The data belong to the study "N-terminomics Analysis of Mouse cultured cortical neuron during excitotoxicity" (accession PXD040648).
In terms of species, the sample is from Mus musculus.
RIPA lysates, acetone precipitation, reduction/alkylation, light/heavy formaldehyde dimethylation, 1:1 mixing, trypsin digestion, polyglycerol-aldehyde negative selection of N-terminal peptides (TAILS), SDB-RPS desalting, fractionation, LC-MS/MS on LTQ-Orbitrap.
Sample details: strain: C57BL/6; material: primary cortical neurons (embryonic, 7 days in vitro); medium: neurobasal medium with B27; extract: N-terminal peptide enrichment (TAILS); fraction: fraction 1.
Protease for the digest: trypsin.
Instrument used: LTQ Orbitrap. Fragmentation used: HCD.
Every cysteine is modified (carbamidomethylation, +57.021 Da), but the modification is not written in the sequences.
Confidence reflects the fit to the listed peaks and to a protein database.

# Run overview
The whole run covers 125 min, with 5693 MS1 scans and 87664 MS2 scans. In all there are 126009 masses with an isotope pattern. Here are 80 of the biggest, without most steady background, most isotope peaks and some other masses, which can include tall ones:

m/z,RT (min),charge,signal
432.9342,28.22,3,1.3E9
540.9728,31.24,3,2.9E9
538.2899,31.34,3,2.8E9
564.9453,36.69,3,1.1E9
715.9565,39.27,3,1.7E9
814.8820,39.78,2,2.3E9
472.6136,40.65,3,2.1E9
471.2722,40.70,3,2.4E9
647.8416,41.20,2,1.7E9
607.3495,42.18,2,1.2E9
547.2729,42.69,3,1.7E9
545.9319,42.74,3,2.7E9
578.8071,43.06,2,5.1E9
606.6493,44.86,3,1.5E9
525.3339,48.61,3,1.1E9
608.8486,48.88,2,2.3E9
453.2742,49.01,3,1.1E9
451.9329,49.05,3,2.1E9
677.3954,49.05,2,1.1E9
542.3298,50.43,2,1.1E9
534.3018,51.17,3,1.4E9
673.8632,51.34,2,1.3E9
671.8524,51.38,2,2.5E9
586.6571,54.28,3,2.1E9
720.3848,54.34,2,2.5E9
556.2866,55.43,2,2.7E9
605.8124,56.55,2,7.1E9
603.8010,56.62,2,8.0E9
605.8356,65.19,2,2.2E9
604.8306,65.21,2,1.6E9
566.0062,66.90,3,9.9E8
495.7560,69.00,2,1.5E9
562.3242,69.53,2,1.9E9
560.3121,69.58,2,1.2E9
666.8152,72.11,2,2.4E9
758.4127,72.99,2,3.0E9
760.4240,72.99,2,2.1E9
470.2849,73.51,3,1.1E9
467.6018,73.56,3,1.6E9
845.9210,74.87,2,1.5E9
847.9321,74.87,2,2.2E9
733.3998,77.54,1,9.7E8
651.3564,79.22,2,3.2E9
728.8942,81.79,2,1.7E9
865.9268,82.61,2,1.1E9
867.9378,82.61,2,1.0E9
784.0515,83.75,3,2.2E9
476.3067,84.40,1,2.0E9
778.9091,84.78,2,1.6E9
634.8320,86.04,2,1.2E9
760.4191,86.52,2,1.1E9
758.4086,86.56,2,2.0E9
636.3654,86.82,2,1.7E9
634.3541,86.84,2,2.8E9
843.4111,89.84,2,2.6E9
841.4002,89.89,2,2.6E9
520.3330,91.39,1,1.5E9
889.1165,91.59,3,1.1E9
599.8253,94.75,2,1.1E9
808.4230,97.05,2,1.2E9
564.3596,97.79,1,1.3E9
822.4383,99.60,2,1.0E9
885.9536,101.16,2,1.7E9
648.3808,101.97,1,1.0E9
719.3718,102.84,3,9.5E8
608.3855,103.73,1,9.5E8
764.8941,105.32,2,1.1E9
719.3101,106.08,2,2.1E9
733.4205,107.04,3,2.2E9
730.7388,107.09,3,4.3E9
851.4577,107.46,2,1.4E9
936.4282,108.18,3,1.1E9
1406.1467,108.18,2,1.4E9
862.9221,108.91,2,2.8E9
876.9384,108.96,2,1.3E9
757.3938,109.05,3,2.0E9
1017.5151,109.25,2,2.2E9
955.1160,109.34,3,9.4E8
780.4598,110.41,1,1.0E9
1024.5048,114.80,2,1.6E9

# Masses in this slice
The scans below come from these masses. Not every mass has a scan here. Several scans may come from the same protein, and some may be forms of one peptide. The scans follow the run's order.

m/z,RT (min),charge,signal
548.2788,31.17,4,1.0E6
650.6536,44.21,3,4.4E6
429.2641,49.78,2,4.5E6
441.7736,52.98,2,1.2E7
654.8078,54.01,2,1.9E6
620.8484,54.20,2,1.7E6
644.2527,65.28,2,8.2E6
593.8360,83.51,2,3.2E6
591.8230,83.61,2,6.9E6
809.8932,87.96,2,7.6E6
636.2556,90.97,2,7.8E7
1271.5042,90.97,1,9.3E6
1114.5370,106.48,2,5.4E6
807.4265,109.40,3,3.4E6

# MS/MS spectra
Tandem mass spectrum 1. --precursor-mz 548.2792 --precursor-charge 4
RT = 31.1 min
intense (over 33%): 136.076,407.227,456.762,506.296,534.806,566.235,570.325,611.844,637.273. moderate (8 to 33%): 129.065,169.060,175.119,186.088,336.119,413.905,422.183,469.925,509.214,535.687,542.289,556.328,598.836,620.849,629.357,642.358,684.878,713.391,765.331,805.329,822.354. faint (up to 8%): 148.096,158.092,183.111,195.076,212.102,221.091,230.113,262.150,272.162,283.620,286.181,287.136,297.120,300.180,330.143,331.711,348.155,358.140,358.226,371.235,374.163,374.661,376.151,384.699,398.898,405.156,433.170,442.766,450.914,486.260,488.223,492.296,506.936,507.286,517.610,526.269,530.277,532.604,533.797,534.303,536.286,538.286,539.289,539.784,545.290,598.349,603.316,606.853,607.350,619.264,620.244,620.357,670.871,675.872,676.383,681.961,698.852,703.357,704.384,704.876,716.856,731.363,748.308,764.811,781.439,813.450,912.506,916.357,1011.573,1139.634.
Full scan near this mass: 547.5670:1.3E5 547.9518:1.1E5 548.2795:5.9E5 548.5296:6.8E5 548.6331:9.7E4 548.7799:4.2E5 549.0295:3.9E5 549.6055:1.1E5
Best match: K(me2)DGNK(me2)VDVVGATQGQAGSCSR [tentative]; alternatively (me2)-KDGNK(me2)VDVVGATQGQAGSCSR [speculative]
Localization is not certain.
Peak identities (first sequence):
m/z 175.12: y1+
m/z 262.15: y2+
m/z 422.18: y3+
m/z 509.21: y4+
m/z 566.24: y5+
m/z 283.62: y5++
m/z 637.27: y6+
m/z 765.33: y7+
m/z 822.35: y8+
m/z 272.16: b2+
m/z 300.18: b5++
m/z 813.45: b7+
m/z 407.23: b7++
m/z 912.51: b8+
m/z 456.76: b8++
m/z 1011.57: b9+
m/z 506.30: b9++
m/z 534.81: b10++
m/z 1139.63: b11+
m/z 570.33: b11++
m/z 620.85: b12++
m/z 684.88: b13++
m/z 713.39: b14++
m/z 542.29: b16+++
m/z 158.09: y1-NH3+
m/z 405.16: y3-NH3+
m/z 619.26: y6-H2O+
m/z 620.24: y6-NH3+
m/z 748.31: y7-NH3+
m/z 374.16: y7-H2O++
m/z 805.33: y8-NH3+
m/z 611.84: b12-H2O++
m/z 675.87: b13-H2O++
m/z 704.38: b14-H2O++
m/z 704.88: b14-NH3++
m/z 129.07: int. GA
m/z 186.09: int. QG
m/z 212.10: int. TQ-H2O
m/z 230.11: int. TQ
m/z 287.14: int. TQG

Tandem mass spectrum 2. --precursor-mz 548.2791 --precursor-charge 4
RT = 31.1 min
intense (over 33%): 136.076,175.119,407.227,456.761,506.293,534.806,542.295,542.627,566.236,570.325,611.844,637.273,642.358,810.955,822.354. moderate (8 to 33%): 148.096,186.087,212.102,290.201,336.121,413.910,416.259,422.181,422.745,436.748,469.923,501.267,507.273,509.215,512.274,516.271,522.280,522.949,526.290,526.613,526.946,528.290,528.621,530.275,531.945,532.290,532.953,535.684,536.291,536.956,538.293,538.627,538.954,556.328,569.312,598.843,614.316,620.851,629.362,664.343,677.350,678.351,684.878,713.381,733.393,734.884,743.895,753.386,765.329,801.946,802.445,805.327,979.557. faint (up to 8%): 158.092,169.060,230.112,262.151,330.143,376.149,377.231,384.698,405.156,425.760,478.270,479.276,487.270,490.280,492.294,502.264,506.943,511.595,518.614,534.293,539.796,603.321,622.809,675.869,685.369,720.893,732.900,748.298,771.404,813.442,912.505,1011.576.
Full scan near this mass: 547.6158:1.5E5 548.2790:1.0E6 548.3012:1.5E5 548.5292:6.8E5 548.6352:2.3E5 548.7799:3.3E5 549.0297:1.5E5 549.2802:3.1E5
Best match: (me2)-KDGNK(me2)VDVVGATQGQAGSCSR [tentative]; alternatively K(me2)DGNK(me2)VDVVGATQGQAGSCSR [speculative]
Localization is not certain.
Peak identities (first sequence):
m/z 175.12: y1+
m/z 262.15: y2+
m/z 422.18: y3+
m/z 509.22: y4+
m/z 566.24: y5+
m/z 637.27: y6+
m/z 765.33: y7+
m/z 822.35: y8+
m/z 813.44: b7+
m/z 407.23: b7++
m/z 912.51: b8+
m/z 456.76: b8++
m/z 1011.58: b9+
m/z 506.29: b9++
m/z 534.81: b10++
m/z 570.33: b11++
m/z 620.85: b12++
m/z 684.88: b13++
m/z 713.38: b14++
m/z 518.61: b15+++
m/z 542.30: b16+++
m/z 158.09: y1-NH3+
m/z 405.16: y3-NH3+
m/z 748.30: y7-NH3+
m/z 805.33: y8-NH3+
m/z 526.29: b10-NH3++
m/z 611.84: b12-H2O++
m/z 675.87: b13-H2O++
m/z 186.09: int. QG
m/z 212.10: int. TQ-H2O
m/z 230.11: int. TQ
m/z 542.63: b16+++ isotope

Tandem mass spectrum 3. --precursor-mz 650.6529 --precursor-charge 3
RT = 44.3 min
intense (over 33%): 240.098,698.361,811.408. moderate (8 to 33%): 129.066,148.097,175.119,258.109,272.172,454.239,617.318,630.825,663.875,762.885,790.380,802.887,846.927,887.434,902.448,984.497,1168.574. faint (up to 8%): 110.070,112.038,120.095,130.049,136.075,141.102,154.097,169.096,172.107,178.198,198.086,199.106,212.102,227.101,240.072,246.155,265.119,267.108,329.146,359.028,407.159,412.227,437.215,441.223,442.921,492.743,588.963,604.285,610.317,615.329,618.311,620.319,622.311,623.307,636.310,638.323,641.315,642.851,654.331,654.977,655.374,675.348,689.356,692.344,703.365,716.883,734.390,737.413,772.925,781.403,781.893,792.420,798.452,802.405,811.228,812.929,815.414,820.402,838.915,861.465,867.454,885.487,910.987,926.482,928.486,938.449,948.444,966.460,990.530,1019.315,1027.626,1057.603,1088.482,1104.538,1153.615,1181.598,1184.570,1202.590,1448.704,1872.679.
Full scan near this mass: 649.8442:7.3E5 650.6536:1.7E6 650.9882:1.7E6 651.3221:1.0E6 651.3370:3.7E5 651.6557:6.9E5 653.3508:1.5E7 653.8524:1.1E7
Best match: (ac)-SQAPEARPSPPSVYHER [firm]
Peak identities:
m/z 175.12: y1+
m/z 441.22: y3+
m/z 604.29: y4+
m/z 703.37: y5+
m/z 790.38: y6+
m/z 887.43: y7+
m/z 984.50: y8+
m/z 492.74: y8++
m/z 1168.57: y10+
m/z 698.36: y12++
m/z 762.89: y13++
m/z 811.41: y14++
m/z 846.93: y15++
m/z 130.05: b1+
m/z 258.11: b2+
m/z 329.15: b3+
m/z 966.46: b9+
m/z 654.33: y11-NH3++
m/z 689.36: y12-H2O++
m/z 802.41: y14-H2O++
m/z 802.89: y14-NH3++
m/z 902.45: y16-NH3++
m/z 240.10: b2-H2O+
m/z 948.44: b9-H2O+
m/z 141.10: int. AP-CO
m/z 169.10: int. AP
m/z 199.11: int. PE-CO
m/z 227.10: int. PE
m/z 267.11: int. HE
m/z 454.24: int. PEAR
m/z 638.32: int. PEARPS
m/z 110.07: imm H
m/z 136.08: imm Y

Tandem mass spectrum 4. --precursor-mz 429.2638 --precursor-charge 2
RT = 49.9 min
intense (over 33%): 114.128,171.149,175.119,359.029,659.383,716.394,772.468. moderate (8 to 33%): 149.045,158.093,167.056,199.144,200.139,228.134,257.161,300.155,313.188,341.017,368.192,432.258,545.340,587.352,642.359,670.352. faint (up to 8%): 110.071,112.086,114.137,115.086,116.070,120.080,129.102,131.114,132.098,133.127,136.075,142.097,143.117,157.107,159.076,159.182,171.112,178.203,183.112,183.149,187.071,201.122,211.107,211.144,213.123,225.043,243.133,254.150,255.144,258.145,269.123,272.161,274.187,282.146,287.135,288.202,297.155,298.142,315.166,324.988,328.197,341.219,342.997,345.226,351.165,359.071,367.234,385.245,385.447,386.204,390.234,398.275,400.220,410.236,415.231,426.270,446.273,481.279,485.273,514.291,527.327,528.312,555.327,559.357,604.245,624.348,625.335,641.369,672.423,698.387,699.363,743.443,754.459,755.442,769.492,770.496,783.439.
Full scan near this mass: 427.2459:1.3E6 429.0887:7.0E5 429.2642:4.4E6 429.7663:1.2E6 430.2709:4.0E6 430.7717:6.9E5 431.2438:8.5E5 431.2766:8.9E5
Best match: (me2)-GLNISAVR [good]
Peak identities:
m/z 175.12: y1+
m/z 274.19: y2+
m/z 345.23: y3+
m/z 432.26: y4+
m/z 545.34: y5+
m/z 659.38: y6+
m/z 772.47: y7+
m/z 199.14: b2+
m/z 313.19: b3+
m/z 426.27: b4+
m/z 157.11: y1-H2O+
m/z 158.09: y1-NH3+
m/z 257.16: y2-NH3+
m/z 328.20: y3-NH3+
m/z 415.23: y4-NH3+
m/z 527.33: y5-H2O+
m/z 528.31: y5-NH3+
m/z 641.37: y6-H2O+
m/z 642.36: y6-NH3+
m/z 754.46: y7-H2O+
m/z 755.44: y7-NH3+
m/z 171.15: a2+
m/z 398.28: a4+
m/z 143.12: int. AV-CO
m/z 159.08: int. SA
m/z 171.11: int. AV
m/z 183.11: int. IS-H2O
m/z 200.14: int. LN-CO
m/z 201.12: int. IS
m/z 228.13: int. LN
m/z 254.15: int. ISA-H2O
m/z 258.15: int. SAV
m/z 272.16: int. ISA
m/z 297.16: int. NIS-H2O
m/z 315.17: int. NIS
m/z 341.22: int. LNI
m/z 386.20: int. NISA
m/z 112.09: imm R-NH3

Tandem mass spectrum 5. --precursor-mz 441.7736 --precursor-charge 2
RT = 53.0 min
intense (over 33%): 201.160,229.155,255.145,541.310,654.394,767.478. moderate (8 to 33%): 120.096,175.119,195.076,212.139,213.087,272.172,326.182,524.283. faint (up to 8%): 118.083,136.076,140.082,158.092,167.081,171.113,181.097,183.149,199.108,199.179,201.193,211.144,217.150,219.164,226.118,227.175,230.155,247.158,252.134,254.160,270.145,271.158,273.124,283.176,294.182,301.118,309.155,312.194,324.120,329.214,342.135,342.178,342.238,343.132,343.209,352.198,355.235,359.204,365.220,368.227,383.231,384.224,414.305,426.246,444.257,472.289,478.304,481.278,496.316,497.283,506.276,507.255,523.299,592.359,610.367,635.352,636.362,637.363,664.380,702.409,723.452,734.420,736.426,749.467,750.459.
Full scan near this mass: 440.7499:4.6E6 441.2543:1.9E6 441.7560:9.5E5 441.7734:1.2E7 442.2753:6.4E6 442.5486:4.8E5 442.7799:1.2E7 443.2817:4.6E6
Best match: (me2)-SILPTAPR [good]
Peak identities:
m/z 175.12: y1+
m/z 272.17: y2+
m/z 343.21: y3+
m/z 444.26: y4+
m/z 541.31: y5+
m/z 271.16: y5++
m/z 654.39: y6+
m/z 767.48: y7+
m/z 229.16: b2+
m/z 342.24: b3+
m/z 158.09: y1-NH3+
m/z 254.16: y2-H2O+
m/z 255.15: y2-NH3+
m/z 326.18: y3-NH3+
m/z 426.25: y4-H2O+
m/z 523.30: y5-H2O+
m/z 524.28: y5-NH3+
m/z 637.36: y6-NH3+
m/z 749.47: y7-H2O+
m/z 750.46: y7-NH3+
m/z 211.14: b2-H2O+
m/z 201.16: a2+
m/z 171.11: int. PT-CO
m/z 181.10: int. PT-H2O
m/z 199.11: int. PT
m/z 199.18: int. IL-CO
m/z 227.18: int. IL
m/z 252.13: int. PTA-H2O
m/z 270.15: int. PTA
m/z 294.18: int. LPT-H2O
m/z 312.19: int. LPT
m/z 383.23: int. LPTA

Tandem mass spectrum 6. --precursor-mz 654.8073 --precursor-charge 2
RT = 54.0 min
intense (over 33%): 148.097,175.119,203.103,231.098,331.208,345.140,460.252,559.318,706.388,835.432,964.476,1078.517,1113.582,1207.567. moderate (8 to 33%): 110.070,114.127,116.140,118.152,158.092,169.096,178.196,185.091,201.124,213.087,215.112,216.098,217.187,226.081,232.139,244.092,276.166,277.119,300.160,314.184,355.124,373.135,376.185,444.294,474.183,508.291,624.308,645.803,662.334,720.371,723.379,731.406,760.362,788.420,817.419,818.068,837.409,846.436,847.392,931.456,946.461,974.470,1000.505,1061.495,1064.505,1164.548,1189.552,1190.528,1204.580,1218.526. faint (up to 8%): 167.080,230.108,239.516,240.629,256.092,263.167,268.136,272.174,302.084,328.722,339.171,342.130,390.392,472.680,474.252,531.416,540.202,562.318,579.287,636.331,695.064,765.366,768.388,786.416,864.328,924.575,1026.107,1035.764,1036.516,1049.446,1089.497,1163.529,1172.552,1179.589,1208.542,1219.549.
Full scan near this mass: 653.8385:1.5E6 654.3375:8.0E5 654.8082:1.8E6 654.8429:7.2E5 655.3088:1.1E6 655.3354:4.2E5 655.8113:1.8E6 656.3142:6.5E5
Best match: SE(me)NEEFVEVGR [good]
Peak identities:
m/z 175.12: y1+
m/z 232.14: y2+
m/z 331.21: y3+
m/z 460.25: y4+
m/z 559.32: y5+
m/z 706.39: y6+
m/z 835.43: y7+
m/z 964.48: y8+
m/z 1078.52: y9+
m/z 231.10: b2+
m/z 345.14: b3+
m/z 474.18: b4+
m/z 158.09: y1-NH3+
m/z 215.11: y2-NH3+
m/z 314.18: y3-NH3+
m/z 817.42: y7-H2O+
m/z 946.46: y8-H2O+
m/z 1061.50: y9-NH3+
m/z 213.09: b2-H2O+
m/z 203.10: a2+
m/z 645.80: precursor-H2O++
m/z 216.10: int. NE-CO
m/z 226.08: int. NE-H2O
m/z 244.09: int. NE
m/z 277.12: int. EF
m/z 355.12: int. NEE-H2O
m/z 373.14: int. NEE
m/z 376.19: int. EFV

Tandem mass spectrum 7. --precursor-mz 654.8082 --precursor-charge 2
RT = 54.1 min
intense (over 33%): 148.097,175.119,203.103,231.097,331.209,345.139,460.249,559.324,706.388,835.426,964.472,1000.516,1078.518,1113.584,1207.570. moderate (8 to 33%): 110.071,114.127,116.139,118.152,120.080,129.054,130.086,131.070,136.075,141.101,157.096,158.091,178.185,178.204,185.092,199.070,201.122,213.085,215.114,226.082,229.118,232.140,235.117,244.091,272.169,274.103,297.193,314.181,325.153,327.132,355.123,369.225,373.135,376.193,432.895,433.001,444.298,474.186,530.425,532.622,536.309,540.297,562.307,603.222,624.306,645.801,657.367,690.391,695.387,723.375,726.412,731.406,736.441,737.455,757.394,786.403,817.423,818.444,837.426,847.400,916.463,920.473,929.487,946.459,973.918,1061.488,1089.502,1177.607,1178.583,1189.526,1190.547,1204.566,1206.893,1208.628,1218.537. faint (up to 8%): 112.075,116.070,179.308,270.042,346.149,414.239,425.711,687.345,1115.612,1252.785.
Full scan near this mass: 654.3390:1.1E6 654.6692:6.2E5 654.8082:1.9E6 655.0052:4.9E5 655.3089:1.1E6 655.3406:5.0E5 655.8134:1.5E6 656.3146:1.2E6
The same precursor as scan 6 and at about the same time. The peaks in common include that scan's y2+, y3+, y4+, y5+, y6+, y7+, y8+ and y9+.
Best match: SE(me)NEEFVEVGR [good]
Peak identities:
m/z 175.12: y1+
m/z 232.14: y2+
m/z 331.21: y3+
m/z 460.25: y4+
m/z 559.32: y5+
m/z 706.39: y6+
m/z 835.43: y7+
m/z 964.47: y8+
m/z 1078.52: y9+
m/z 231.10: b2+
m/z 345.14: b3+
m/z 474.19: b4+
m/z 603.22: b5+
m/z 158.09: y1-NH3+
m/z 215.11: y2-NH3+
m/z 314.18: y3-NH3+
m/z 817.42: y7-H2O+
m/z 946.46: y8-H2O+
m/z 1061.49: y9-NH3+
m/z 213.09: b2-H2O+
m/z 327.13: b3-H2O+
m/z 203.10: a2+
m/z 645.80: precursor-H2O++
m/z 157.10: int. VG
m/z 201.12: int. VE-CO
m/z 226.08: int. NE-H2O
m/z 229.12: int. VE
m/z 244.09: int. NE
m/z 355.12: int. NEE-H2O
m/z 373.14: int. NEE
m/z 120.08: imm F

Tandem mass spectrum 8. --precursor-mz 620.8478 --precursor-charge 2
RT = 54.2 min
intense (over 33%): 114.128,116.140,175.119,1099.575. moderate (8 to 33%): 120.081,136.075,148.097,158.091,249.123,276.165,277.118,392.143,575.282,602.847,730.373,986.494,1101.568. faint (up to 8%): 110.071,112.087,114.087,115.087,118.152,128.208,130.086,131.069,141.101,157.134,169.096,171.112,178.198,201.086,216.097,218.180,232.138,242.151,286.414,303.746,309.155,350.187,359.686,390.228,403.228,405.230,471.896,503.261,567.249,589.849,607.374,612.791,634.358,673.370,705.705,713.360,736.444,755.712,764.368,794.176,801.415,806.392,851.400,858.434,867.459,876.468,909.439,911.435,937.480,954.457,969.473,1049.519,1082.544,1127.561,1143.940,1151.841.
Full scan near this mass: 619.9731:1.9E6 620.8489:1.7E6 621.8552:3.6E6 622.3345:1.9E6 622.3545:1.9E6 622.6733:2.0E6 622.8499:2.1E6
Best match: (me2)-ILQGAPETLDR [good]
Peak identities:
m/z 175.12: y1+
m/z 403.23: y3+
m/z 730.37: y6+
m/z 801.42: y7+
m/z 858.43: y8+
m/z 986.49: y9+
m/z 1099.58: y10+
m/z 158.09: y1-NH3+
m/z 969.47: y9-NH3+
m/z 1082.54: y10-NH3+
m/z 114.13: a1+
m/z 112.09: imm R-NH3

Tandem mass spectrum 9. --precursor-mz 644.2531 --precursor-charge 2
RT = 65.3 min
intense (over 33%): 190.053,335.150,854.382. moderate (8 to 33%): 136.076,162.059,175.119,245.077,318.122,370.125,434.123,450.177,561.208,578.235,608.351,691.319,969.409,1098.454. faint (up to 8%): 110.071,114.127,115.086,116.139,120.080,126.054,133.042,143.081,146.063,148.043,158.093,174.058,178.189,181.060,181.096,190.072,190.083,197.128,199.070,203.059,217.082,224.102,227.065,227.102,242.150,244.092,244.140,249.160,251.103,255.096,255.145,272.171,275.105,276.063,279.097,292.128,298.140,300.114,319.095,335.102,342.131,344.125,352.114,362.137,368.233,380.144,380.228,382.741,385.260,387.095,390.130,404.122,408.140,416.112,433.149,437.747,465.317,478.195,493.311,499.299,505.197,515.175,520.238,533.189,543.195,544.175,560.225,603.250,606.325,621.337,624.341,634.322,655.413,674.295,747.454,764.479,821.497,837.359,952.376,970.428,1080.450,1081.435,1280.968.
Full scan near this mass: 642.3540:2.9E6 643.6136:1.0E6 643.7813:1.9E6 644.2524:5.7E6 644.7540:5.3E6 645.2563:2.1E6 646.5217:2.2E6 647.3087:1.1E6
Best match: (ac)-M(ox)EDYLQDCR [firm]
Peak identities:
m/z 175.12: y1+
m/z 335.15: y2+
m/z 450.18: y3+
m/z 578.24: y4+
m/z 691.32: y5+
m/z 854.38: y6+
m/z 969.41: y7+
m/z 1098.45: y8+
m/z 190.05: b1+
m/z 319.10: b2+
m/z 434.12: b3+
m/z 158.09: y1-NH3+
m/z 318.12: y2-NH3+
m/z 433.15: y3-NH3+
m/z 560.23: y4-H2O+
m/z 561.21: y4-NH3+
m/z 674.30: y5-NH3+
m/z 837.36: y6-NH3+
m/z 952.38: y7-NH3+
m/z 1080.45: y8-H2O+
m/z 1081.44: y8-NH3+
m/z 255.10: b2-CH4SO+
m/z 370.13: b3-CH4SO+
m/z 416.11: b3-H2O+
m/z 533.19: b4-CH4SO+
m/z 162.06: a1+
m/z 217.08: int. ED-CO
m/z 227.07: int. ED-H2O
m/z 242.15: int. LQ
m/z 244.09: int. QD
m/z 245.08: int. ED
m/z 251.10: int. DY-CO
m/z 276.06: int. DC
m/z 279.10: int. DY
m/z 390.13: int. EDY-H2O
m/z 404.12: int. QDC
m/z 408.14: int. EDY
m/z 520.24: int. DYLQ
m/z 133.04: imm C(cam)
m/z 136.08: imm Y

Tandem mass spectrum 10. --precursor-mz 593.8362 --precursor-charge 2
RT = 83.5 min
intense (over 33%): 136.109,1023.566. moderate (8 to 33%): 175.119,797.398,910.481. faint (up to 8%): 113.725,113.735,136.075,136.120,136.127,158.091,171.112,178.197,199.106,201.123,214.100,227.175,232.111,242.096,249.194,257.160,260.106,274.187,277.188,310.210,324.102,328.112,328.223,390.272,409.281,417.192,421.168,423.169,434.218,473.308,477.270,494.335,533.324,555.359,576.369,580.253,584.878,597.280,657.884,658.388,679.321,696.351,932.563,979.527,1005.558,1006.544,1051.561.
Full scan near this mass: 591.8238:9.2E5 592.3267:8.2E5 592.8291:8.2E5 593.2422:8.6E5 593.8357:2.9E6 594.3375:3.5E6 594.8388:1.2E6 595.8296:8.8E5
Best match: (me2+4)-MLLTVYCVR [good]; alternatively (me2+4)-MLITVYCVR [speculative]
Mass alone cannot separate the I and L versions.
Peak identities (first sequence):
m/z 175.12: y1+
m/z 274.19: y2+
m/z 434.22: y3+
m/z 597.28: y4+
m/z 696.35: y5+
m/z 797.40: y6+
m/z 910.48: y7+
m/z 1023.57: y8+
m/z 277.19: b2+
m/z 390.27: b3+
m/z 158.09: y1-NH3+
m/z 257.16: y2-NH3+
m/z 417.19: y3-NH3+
m/z 580.25: y4-NH3+
m/z 679.32: y5-NH3+
m/z 1005.56: y8-H2O+
m/z 1006.54: y8-NH3+
m/z 473.31: b4-H2O+
m/z 136.11: a1+
m/z 249.19: a2+
m/z 201.12: int. TV
m/z 227.18: int. LL
m/z 232.11: int. CV-CO
m/z 260.11: int. CV
m/z 324.10: int. YC
m/z 328.22: int. LLT
m/z 423.17: int. VYC
m/z 477.27: int. LTVY
m/z 136.08: imm Y

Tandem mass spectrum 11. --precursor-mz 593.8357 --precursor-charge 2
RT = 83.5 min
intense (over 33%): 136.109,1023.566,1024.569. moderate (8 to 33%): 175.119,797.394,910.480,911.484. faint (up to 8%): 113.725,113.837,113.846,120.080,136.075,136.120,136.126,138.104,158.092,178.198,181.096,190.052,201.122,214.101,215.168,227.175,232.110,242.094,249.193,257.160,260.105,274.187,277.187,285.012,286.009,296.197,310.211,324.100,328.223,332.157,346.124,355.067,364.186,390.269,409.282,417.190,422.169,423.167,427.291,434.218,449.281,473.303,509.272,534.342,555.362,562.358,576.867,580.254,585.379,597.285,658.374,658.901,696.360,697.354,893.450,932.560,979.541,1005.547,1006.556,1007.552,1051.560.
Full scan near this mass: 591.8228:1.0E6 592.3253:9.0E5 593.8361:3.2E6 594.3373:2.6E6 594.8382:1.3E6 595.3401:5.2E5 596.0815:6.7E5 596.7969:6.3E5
Same precursor as scan 10 and at about the same time. Recurring here: scan 10's y1+, y2+, y3+, y4+, y5+, y6+, y7+ and y8+.
Best match: (me2+4)-MLLTVYCVR [good]; alternatively (me2+4)-MLITVYCVR [speculative]
Mass alone cannot separate the I and L versions.
Peak identities (first sequence):
m/z 175.12: y1+
m/z 274.19: y2+
m/z 434.22: y3+
m/z 597.29: y4+
m/z 696.36: y5+
m/z 797.39: y6+
m/z 910.48: y7+
m/z 1023.57: y8+
m/z 277.19: b2+
m/z 390.27: b3+
m/z 158.09: y1-NH3+
m/z 257.16: y2-NH3+
m/z 417.19: y3-NH3+
m/z 580.25: y4-NH3+
m/z 893.45: y7-NH3+
m/z 1005.55: y8-H2O+
m/z 1006.56: y8-NH3+
m/z 473.30: b4-H2O+
m/z 136.11: a1+
m/z 249.19: a2+
m/z 201.12: int. TV
m/z 227.18: int. LL
m/z 232.11: int. CV-CO
m/z 260.11: int. CV
m/z 310.21: int. LLT-H2O
m/z 324.10: int. YC
m/z 328.22: int. LLT
m/z 364.19: int. TVY
m/z 423.17: int. VYC
m/z 427.29: int. LLTV
m/z 136.08: imm Y
m/z 911.48: y7+ isotope
m/z 1007.55: y8-NH3+ isotope
m/z 1024.57: y8+ isotope

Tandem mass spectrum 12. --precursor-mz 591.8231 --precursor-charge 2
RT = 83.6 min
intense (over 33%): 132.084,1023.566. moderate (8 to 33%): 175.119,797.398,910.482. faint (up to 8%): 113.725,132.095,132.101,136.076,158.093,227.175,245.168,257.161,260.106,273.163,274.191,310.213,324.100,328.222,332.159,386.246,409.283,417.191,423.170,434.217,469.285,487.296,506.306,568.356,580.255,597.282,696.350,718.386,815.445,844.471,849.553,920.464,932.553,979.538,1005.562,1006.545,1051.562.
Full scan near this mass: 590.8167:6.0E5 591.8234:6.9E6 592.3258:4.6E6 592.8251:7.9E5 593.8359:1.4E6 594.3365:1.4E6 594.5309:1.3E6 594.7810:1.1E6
Relative to scan 11, the neutral mass is about 4.03 Da lighter. The peaks in common include scan 11's y1+, y2+, y3+, y4+, y5+, y6+, y7+ and y8+. Moved by the same mass: scan 11's b2+ to 273.16, b3+ to 386.25.
Best match: (me2)-MLLTVYCVR [good]; alternatively (me2)-MLITVYCVR [speculative]
Mass alone cannot separate the I and L versions.
Peak identities (first sequence):
m/z 175.12: y1+
m/z 274.19: y2+
m/z 434.22: y3+
m/z 597.28: y4+
m/z 696.35: y5+
m/z 797.40: y6+
m/z 910.48: y7+
m/z 1023.57: y8+
m/z 273.16: b2+
m/z 386.25: b3+
m/z 487.30: b4+
m/z 158.09: y1-NH3+
m/z 257.16: y2-NH3+
m/z 417.19: y3-NH3+
m/z 580.26: y4-NH3+
m/z 1005.56: y8-H2O+
m/z 1006.55: y8-NH3+
m/z 469.29: b4-H2O+
m/z 568.36: b5-H2O+
m/z 132.08: a1+
m/z 245.17: a2+
m/z 227.18: int. LL
m/z 260.11: int. CV
m/z 310.21: int. LLT-H2O
m/z 324.10: int. YC
m/z 328.22: int. LLT
m/z 423.17: int. VYC
m/z 136.08: imm Y

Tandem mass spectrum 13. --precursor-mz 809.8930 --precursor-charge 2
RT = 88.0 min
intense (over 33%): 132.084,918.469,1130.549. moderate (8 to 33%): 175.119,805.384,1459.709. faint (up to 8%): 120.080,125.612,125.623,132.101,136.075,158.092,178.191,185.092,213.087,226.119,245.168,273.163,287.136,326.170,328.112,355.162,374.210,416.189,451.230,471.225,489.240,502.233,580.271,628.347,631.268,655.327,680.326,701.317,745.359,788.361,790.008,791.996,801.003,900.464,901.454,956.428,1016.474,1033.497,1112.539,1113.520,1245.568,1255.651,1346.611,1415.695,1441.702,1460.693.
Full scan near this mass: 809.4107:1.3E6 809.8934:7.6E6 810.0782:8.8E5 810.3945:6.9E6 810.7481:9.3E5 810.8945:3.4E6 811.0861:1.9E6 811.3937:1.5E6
Best match: (me2)-MLTDPDLPQEFER [good]
Peak identities:
m/z 175.12: y1+
m/z 451.23: y3+
m/z 580.27: y4+
m/z 805.38: y6+
m/z 918.47: y7+
m/z 1033.50: y8+
m/z 1130.55: y9+
m/z 1245.57: y10+
m/z 1346.61: y11+
m/z 1459.71: y12+
m/z 273.16: b2+
m/z 374.21: b3+
m/z 489.24: b4+
m/z 701.32: b6+
m/z 158.09: y1-NH3+
m/z 287.14: y2-NH3+
m/z 788.36: y6-NH3+
m/z 900.46: y7-H2O+
m/z 1016.47: y8-NH3+
m/z 1112.54: y9-H2O+
m/z 1113.52: y9-NH3+
m/z 1441.70: y12-H2O+
m/z 471.23: b4-H2O+
m/z 132.08: a1+
m/z 245.17: a2+
m/z 185.09: int. DP-CO
m/z 213.09: int. DP
m/z 226.12: int. PQ
m/z 326.17: int. PDL
m/z 328.11: int. DPD
m/z 355.16: int. PQE
m/z 502.23: int. PQEF
m/z 631.27: int. PQEFE
m/z 680.33: int. PDLPQE
m/z 120.08: imm F

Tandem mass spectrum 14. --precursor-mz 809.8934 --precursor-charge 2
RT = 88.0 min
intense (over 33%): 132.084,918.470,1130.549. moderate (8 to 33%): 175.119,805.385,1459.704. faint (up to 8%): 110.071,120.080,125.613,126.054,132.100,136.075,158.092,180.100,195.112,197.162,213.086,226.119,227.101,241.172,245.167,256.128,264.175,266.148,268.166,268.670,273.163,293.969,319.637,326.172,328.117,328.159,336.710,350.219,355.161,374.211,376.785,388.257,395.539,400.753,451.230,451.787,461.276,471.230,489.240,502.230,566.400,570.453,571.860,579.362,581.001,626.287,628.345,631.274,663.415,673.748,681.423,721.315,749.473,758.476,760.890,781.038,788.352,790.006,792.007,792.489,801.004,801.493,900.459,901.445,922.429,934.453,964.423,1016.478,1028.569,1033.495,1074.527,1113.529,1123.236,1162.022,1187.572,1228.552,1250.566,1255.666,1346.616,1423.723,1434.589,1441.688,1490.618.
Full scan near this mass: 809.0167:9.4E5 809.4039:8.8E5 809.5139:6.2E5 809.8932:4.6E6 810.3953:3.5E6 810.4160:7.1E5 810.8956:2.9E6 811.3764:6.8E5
The same precursor as scan 13 and at about the same time. Recurring here: scan 13's y1+, y3+, y6+, y7+, y8+, y9+, y11+ and y12+.
Best match: (me2)-MLTDPDLPQEFER [good]
Peak identities:
m/z 175.12: y1+
m/z 451.23: y3+
m/z 805.39: y6+
m/z 918.47: y7+
m/z 1033.50: y8+
m/z 1130.55: y9+
m/z 1346.62: y11+
m/z 1459.70: y12+
m/z 273.16: b2+
m/z 374.21: b3+
m/z 489.24: b4+
m/z 158.09: y1-NH3+
m/z 788.35: y6-NH3+
m/z 900.46: y7-H2O+
m/z 901.45: y7-NH3+
m/z 1016.48: y8-NH3+
m/z 1113.53: y9-NH3+
m/z 1228.55: y10-NH3+
m/z 1441.69: y12-H2O+
m/z 471.23: b4-H2O+
m/z 132.08: a1+
m/z 245.17: a2+
m/z 213.09: int. DP
m/z 226.12: int. PQ
m/z 326.17: int. PDL
m/z 328.12: int. DPD
m/z 355.16: int. PQE
m/z 502.23: int. PQEF
m/z 631.27: int. PQEFE
m/z 120.08: imm F

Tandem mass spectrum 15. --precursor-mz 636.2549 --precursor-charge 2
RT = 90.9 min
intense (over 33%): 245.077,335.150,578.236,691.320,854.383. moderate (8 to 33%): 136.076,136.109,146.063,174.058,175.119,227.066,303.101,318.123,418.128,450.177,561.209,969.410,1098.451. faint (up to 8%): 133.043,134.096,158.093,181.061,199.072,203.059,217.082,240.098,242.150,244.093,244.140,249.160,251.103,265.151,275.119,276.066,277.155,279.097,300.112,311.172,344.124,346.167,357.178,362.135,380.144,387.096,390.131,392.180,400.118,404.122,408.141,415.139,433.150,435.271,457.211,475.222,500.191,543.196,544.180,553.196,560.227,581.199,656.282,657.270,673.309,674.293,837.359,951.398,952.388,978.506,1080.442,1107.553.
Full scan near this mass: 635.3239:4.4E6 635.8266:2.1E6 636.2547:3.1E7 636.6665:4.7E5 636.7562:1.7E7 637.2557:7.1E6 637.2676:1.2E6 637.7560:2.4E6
Compared with scan 9, this peptide measures about 16.00 Da lighter. The peaks in common include that scan's y1+, y2+, y3+, y4+, y5+, y6+, y7+ and y8+. Shifted by that mass: that scan's b1+ to 174.06, b2+ to 303.10, b3+ to 418.13.
Best match: (ac)-MEDYLQDCR [firm]
Peak identities:
m/z 175.12: y1+
m/z 335.15: y2+
m/z 450.18: y3+
m/z 578.24: y4+
m/z 691.32: y5+
m/z 346.17: y5++
m/z 854.38: y6+
m/z 969.41: y7+
m/z 1098.45: y8+
m/z 174.06: b1+
m/z 303.10: b2+
m/z 418.13: b3+
m/z 158.09: y1-NH3+
m/z 318.12: y2-NH3+
m/z 433.15: y3-NH3+
m/z 560.23: y4-H2O+
m/z 561.21: y4-NH3+
m/z 673.31: y5-H2O+
m/z 674.29: y5-NH3+
m/z 837.36: y6-NH3+
m/z 951.40: y7-H2O+
m/z 952.39: y7-NH3+
m/z 1080.44: y8-H2O+
m/z 400.12: b3-H2O+
m/z 146.06: a1+
m/z 390.13: a3+
m/z 217.08: int. ED-CO
m/z 227.07: int. ED-H2O
m/z 242.15: int. LQ
m/z 244.09: int. QD
m/z 245.08: int. ED
m/z 249.16: int. YL-CO
m/z 251.10: int. DY-CO
m/z 276.07: int. DC
m/z 277.16: int. YL
m/z 279.10: int. DY
m/z 357.18: int. LQD
m/z 392.18: int. DYL
m/z 404.12: int. QDC
m/z 408.14: int. EDY
m/z 133.04: imm C(cam)
m/z 136.08: imm Y

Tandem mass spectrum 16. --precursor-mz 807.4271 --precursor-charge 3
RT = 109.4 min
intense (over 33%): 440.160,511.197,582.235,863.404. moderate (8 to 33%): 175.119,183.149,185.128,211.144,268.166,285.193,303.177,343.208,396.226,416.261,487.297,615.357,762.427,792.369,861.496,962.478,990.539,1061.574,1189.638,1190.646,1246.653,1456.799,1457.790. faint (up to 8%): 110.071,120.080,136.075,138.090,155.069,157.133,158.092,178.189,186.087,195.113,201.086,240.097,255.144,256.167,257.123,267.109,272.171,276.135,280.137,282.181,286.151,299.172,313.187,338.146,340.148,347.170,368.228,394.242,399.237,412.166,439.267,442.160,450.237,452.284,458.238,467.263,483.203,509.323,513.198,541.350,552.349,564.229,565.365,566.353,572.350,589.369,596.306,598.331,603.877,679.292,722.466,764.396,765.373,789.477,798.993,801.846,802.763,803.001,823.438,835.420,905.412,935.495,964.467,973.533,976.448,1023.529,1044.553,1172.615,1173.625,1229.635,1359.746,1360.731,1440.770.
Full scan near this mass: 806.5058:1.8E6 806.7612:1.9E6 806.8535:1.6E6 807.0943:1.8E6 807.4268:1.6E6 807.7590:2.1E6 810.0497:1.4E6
Best match: (me2)-M(ox)EHAAPLAVPLGQAEVFQALQR [good]
Peak identities:
m/z 175.12: y1+
m/z 303.18: y2+
m/z 416.26: y3+
m/z 487.30: y4+
m/z 615.36: y5+
m/z 762.43: y6+
m/z 861.50: y7+
m/z 990.54: y8+
m/z 1061.57: y9+
m/z 1189.64: y10+
m/z 1246.65: y11+
m/z 1359.75: y12+
m/z 1456.80: y13+
m/z 158.09: y1-NH3+
m/z 286.15: y2-NH3+
m/z 399.24: y3-NH3+
m/z 598.33: y5-NH3+
m/z 1044.55: y9-NH3+
m/z 1172.62: y10-NH3+
m/z 1229.64: y11-NH3+
m/z 257.12: int. GQA
m/z 268.17: int. AVP
m/z 282.18: int. APL
m/z 299.17: int. LGQ
m/z 313.19: int. QAL
m/z 338.15: int. EHA
m/z 347.17: int. FQA
m/z 396.23: int. PLGQ
m/z 467.26: int. PLGQA
m/z 596.31: int. PLGQAE
m/z 110.07: imm H
m/z 120.08: imm F
m/z 1173.63: y10-NH3+ isotope
m/z 1190.65: y10+ isotope
m/z 1457.79: y13+ isotope

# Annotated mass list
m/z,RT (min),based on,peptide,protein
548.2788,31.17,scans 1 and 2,K(me2)DGNK(me2)VDVVGATQGQAGSCSR (site uncertain),Eif4b
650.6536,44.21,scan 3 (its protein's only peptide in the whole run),(ac)-SQAPEARPSPPSVYHER,Josd2 (rests on one peptide)
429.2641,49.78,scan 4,(me2)-GLNISAVR,Eif4b
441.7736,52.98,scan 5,(me2)-SILPTAPR,Eif4b
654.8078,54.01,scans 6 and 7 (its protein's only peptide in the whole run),SE(me)NEEFVEVGR,Prkar1a (rests on one peptide)
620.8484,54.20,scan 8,(me2)-ILQGAPETLDR,Prune1
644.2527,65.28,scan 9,(ac)-M(ox)EDYLQDCR,Prune1
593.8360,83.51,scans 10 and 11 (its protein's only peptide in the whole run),(me2+4)-MLLTVYCVR,Ddi2 (or a close relative) (rests on one peptide)
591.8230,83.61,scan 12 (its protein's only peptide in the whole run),(me2)-MLLTVYCVR,Ddi2 (or a close relative) (rests on one peptide)
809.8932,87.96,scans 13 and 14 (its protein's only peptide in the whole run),(me2)-MLTDPDLPQEFER,Sox5 (rests on one peptide)
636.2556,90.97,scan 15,(ac)-MEDYLQDCR,Prune1
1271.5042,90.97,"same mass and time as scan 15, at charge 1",(ac)-MEDYLQDCR,Prune1
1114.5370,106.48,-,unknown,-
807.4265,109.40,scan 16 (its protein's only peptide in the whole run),(me2)-M(ox)EHAAPLAVPLGQAEVFQALQR,Thoc6 (rests on one peptide)

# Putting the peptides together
- Scans 1, 2, 4 and 5: 3 peptides of Eukaryotic translation initiation factor 4B (Eif4b, Q8BGD9). These scans cover residues 71-78, 118-125 and 525-545 of its 611 residues.
- Scans 8, 9 and 15: 2 peptides of Exopolyphosphatase PRUNE1 (Prune1, Q8BIW1). These scans cover residues 1-9 and 156-166 of its 454 residues.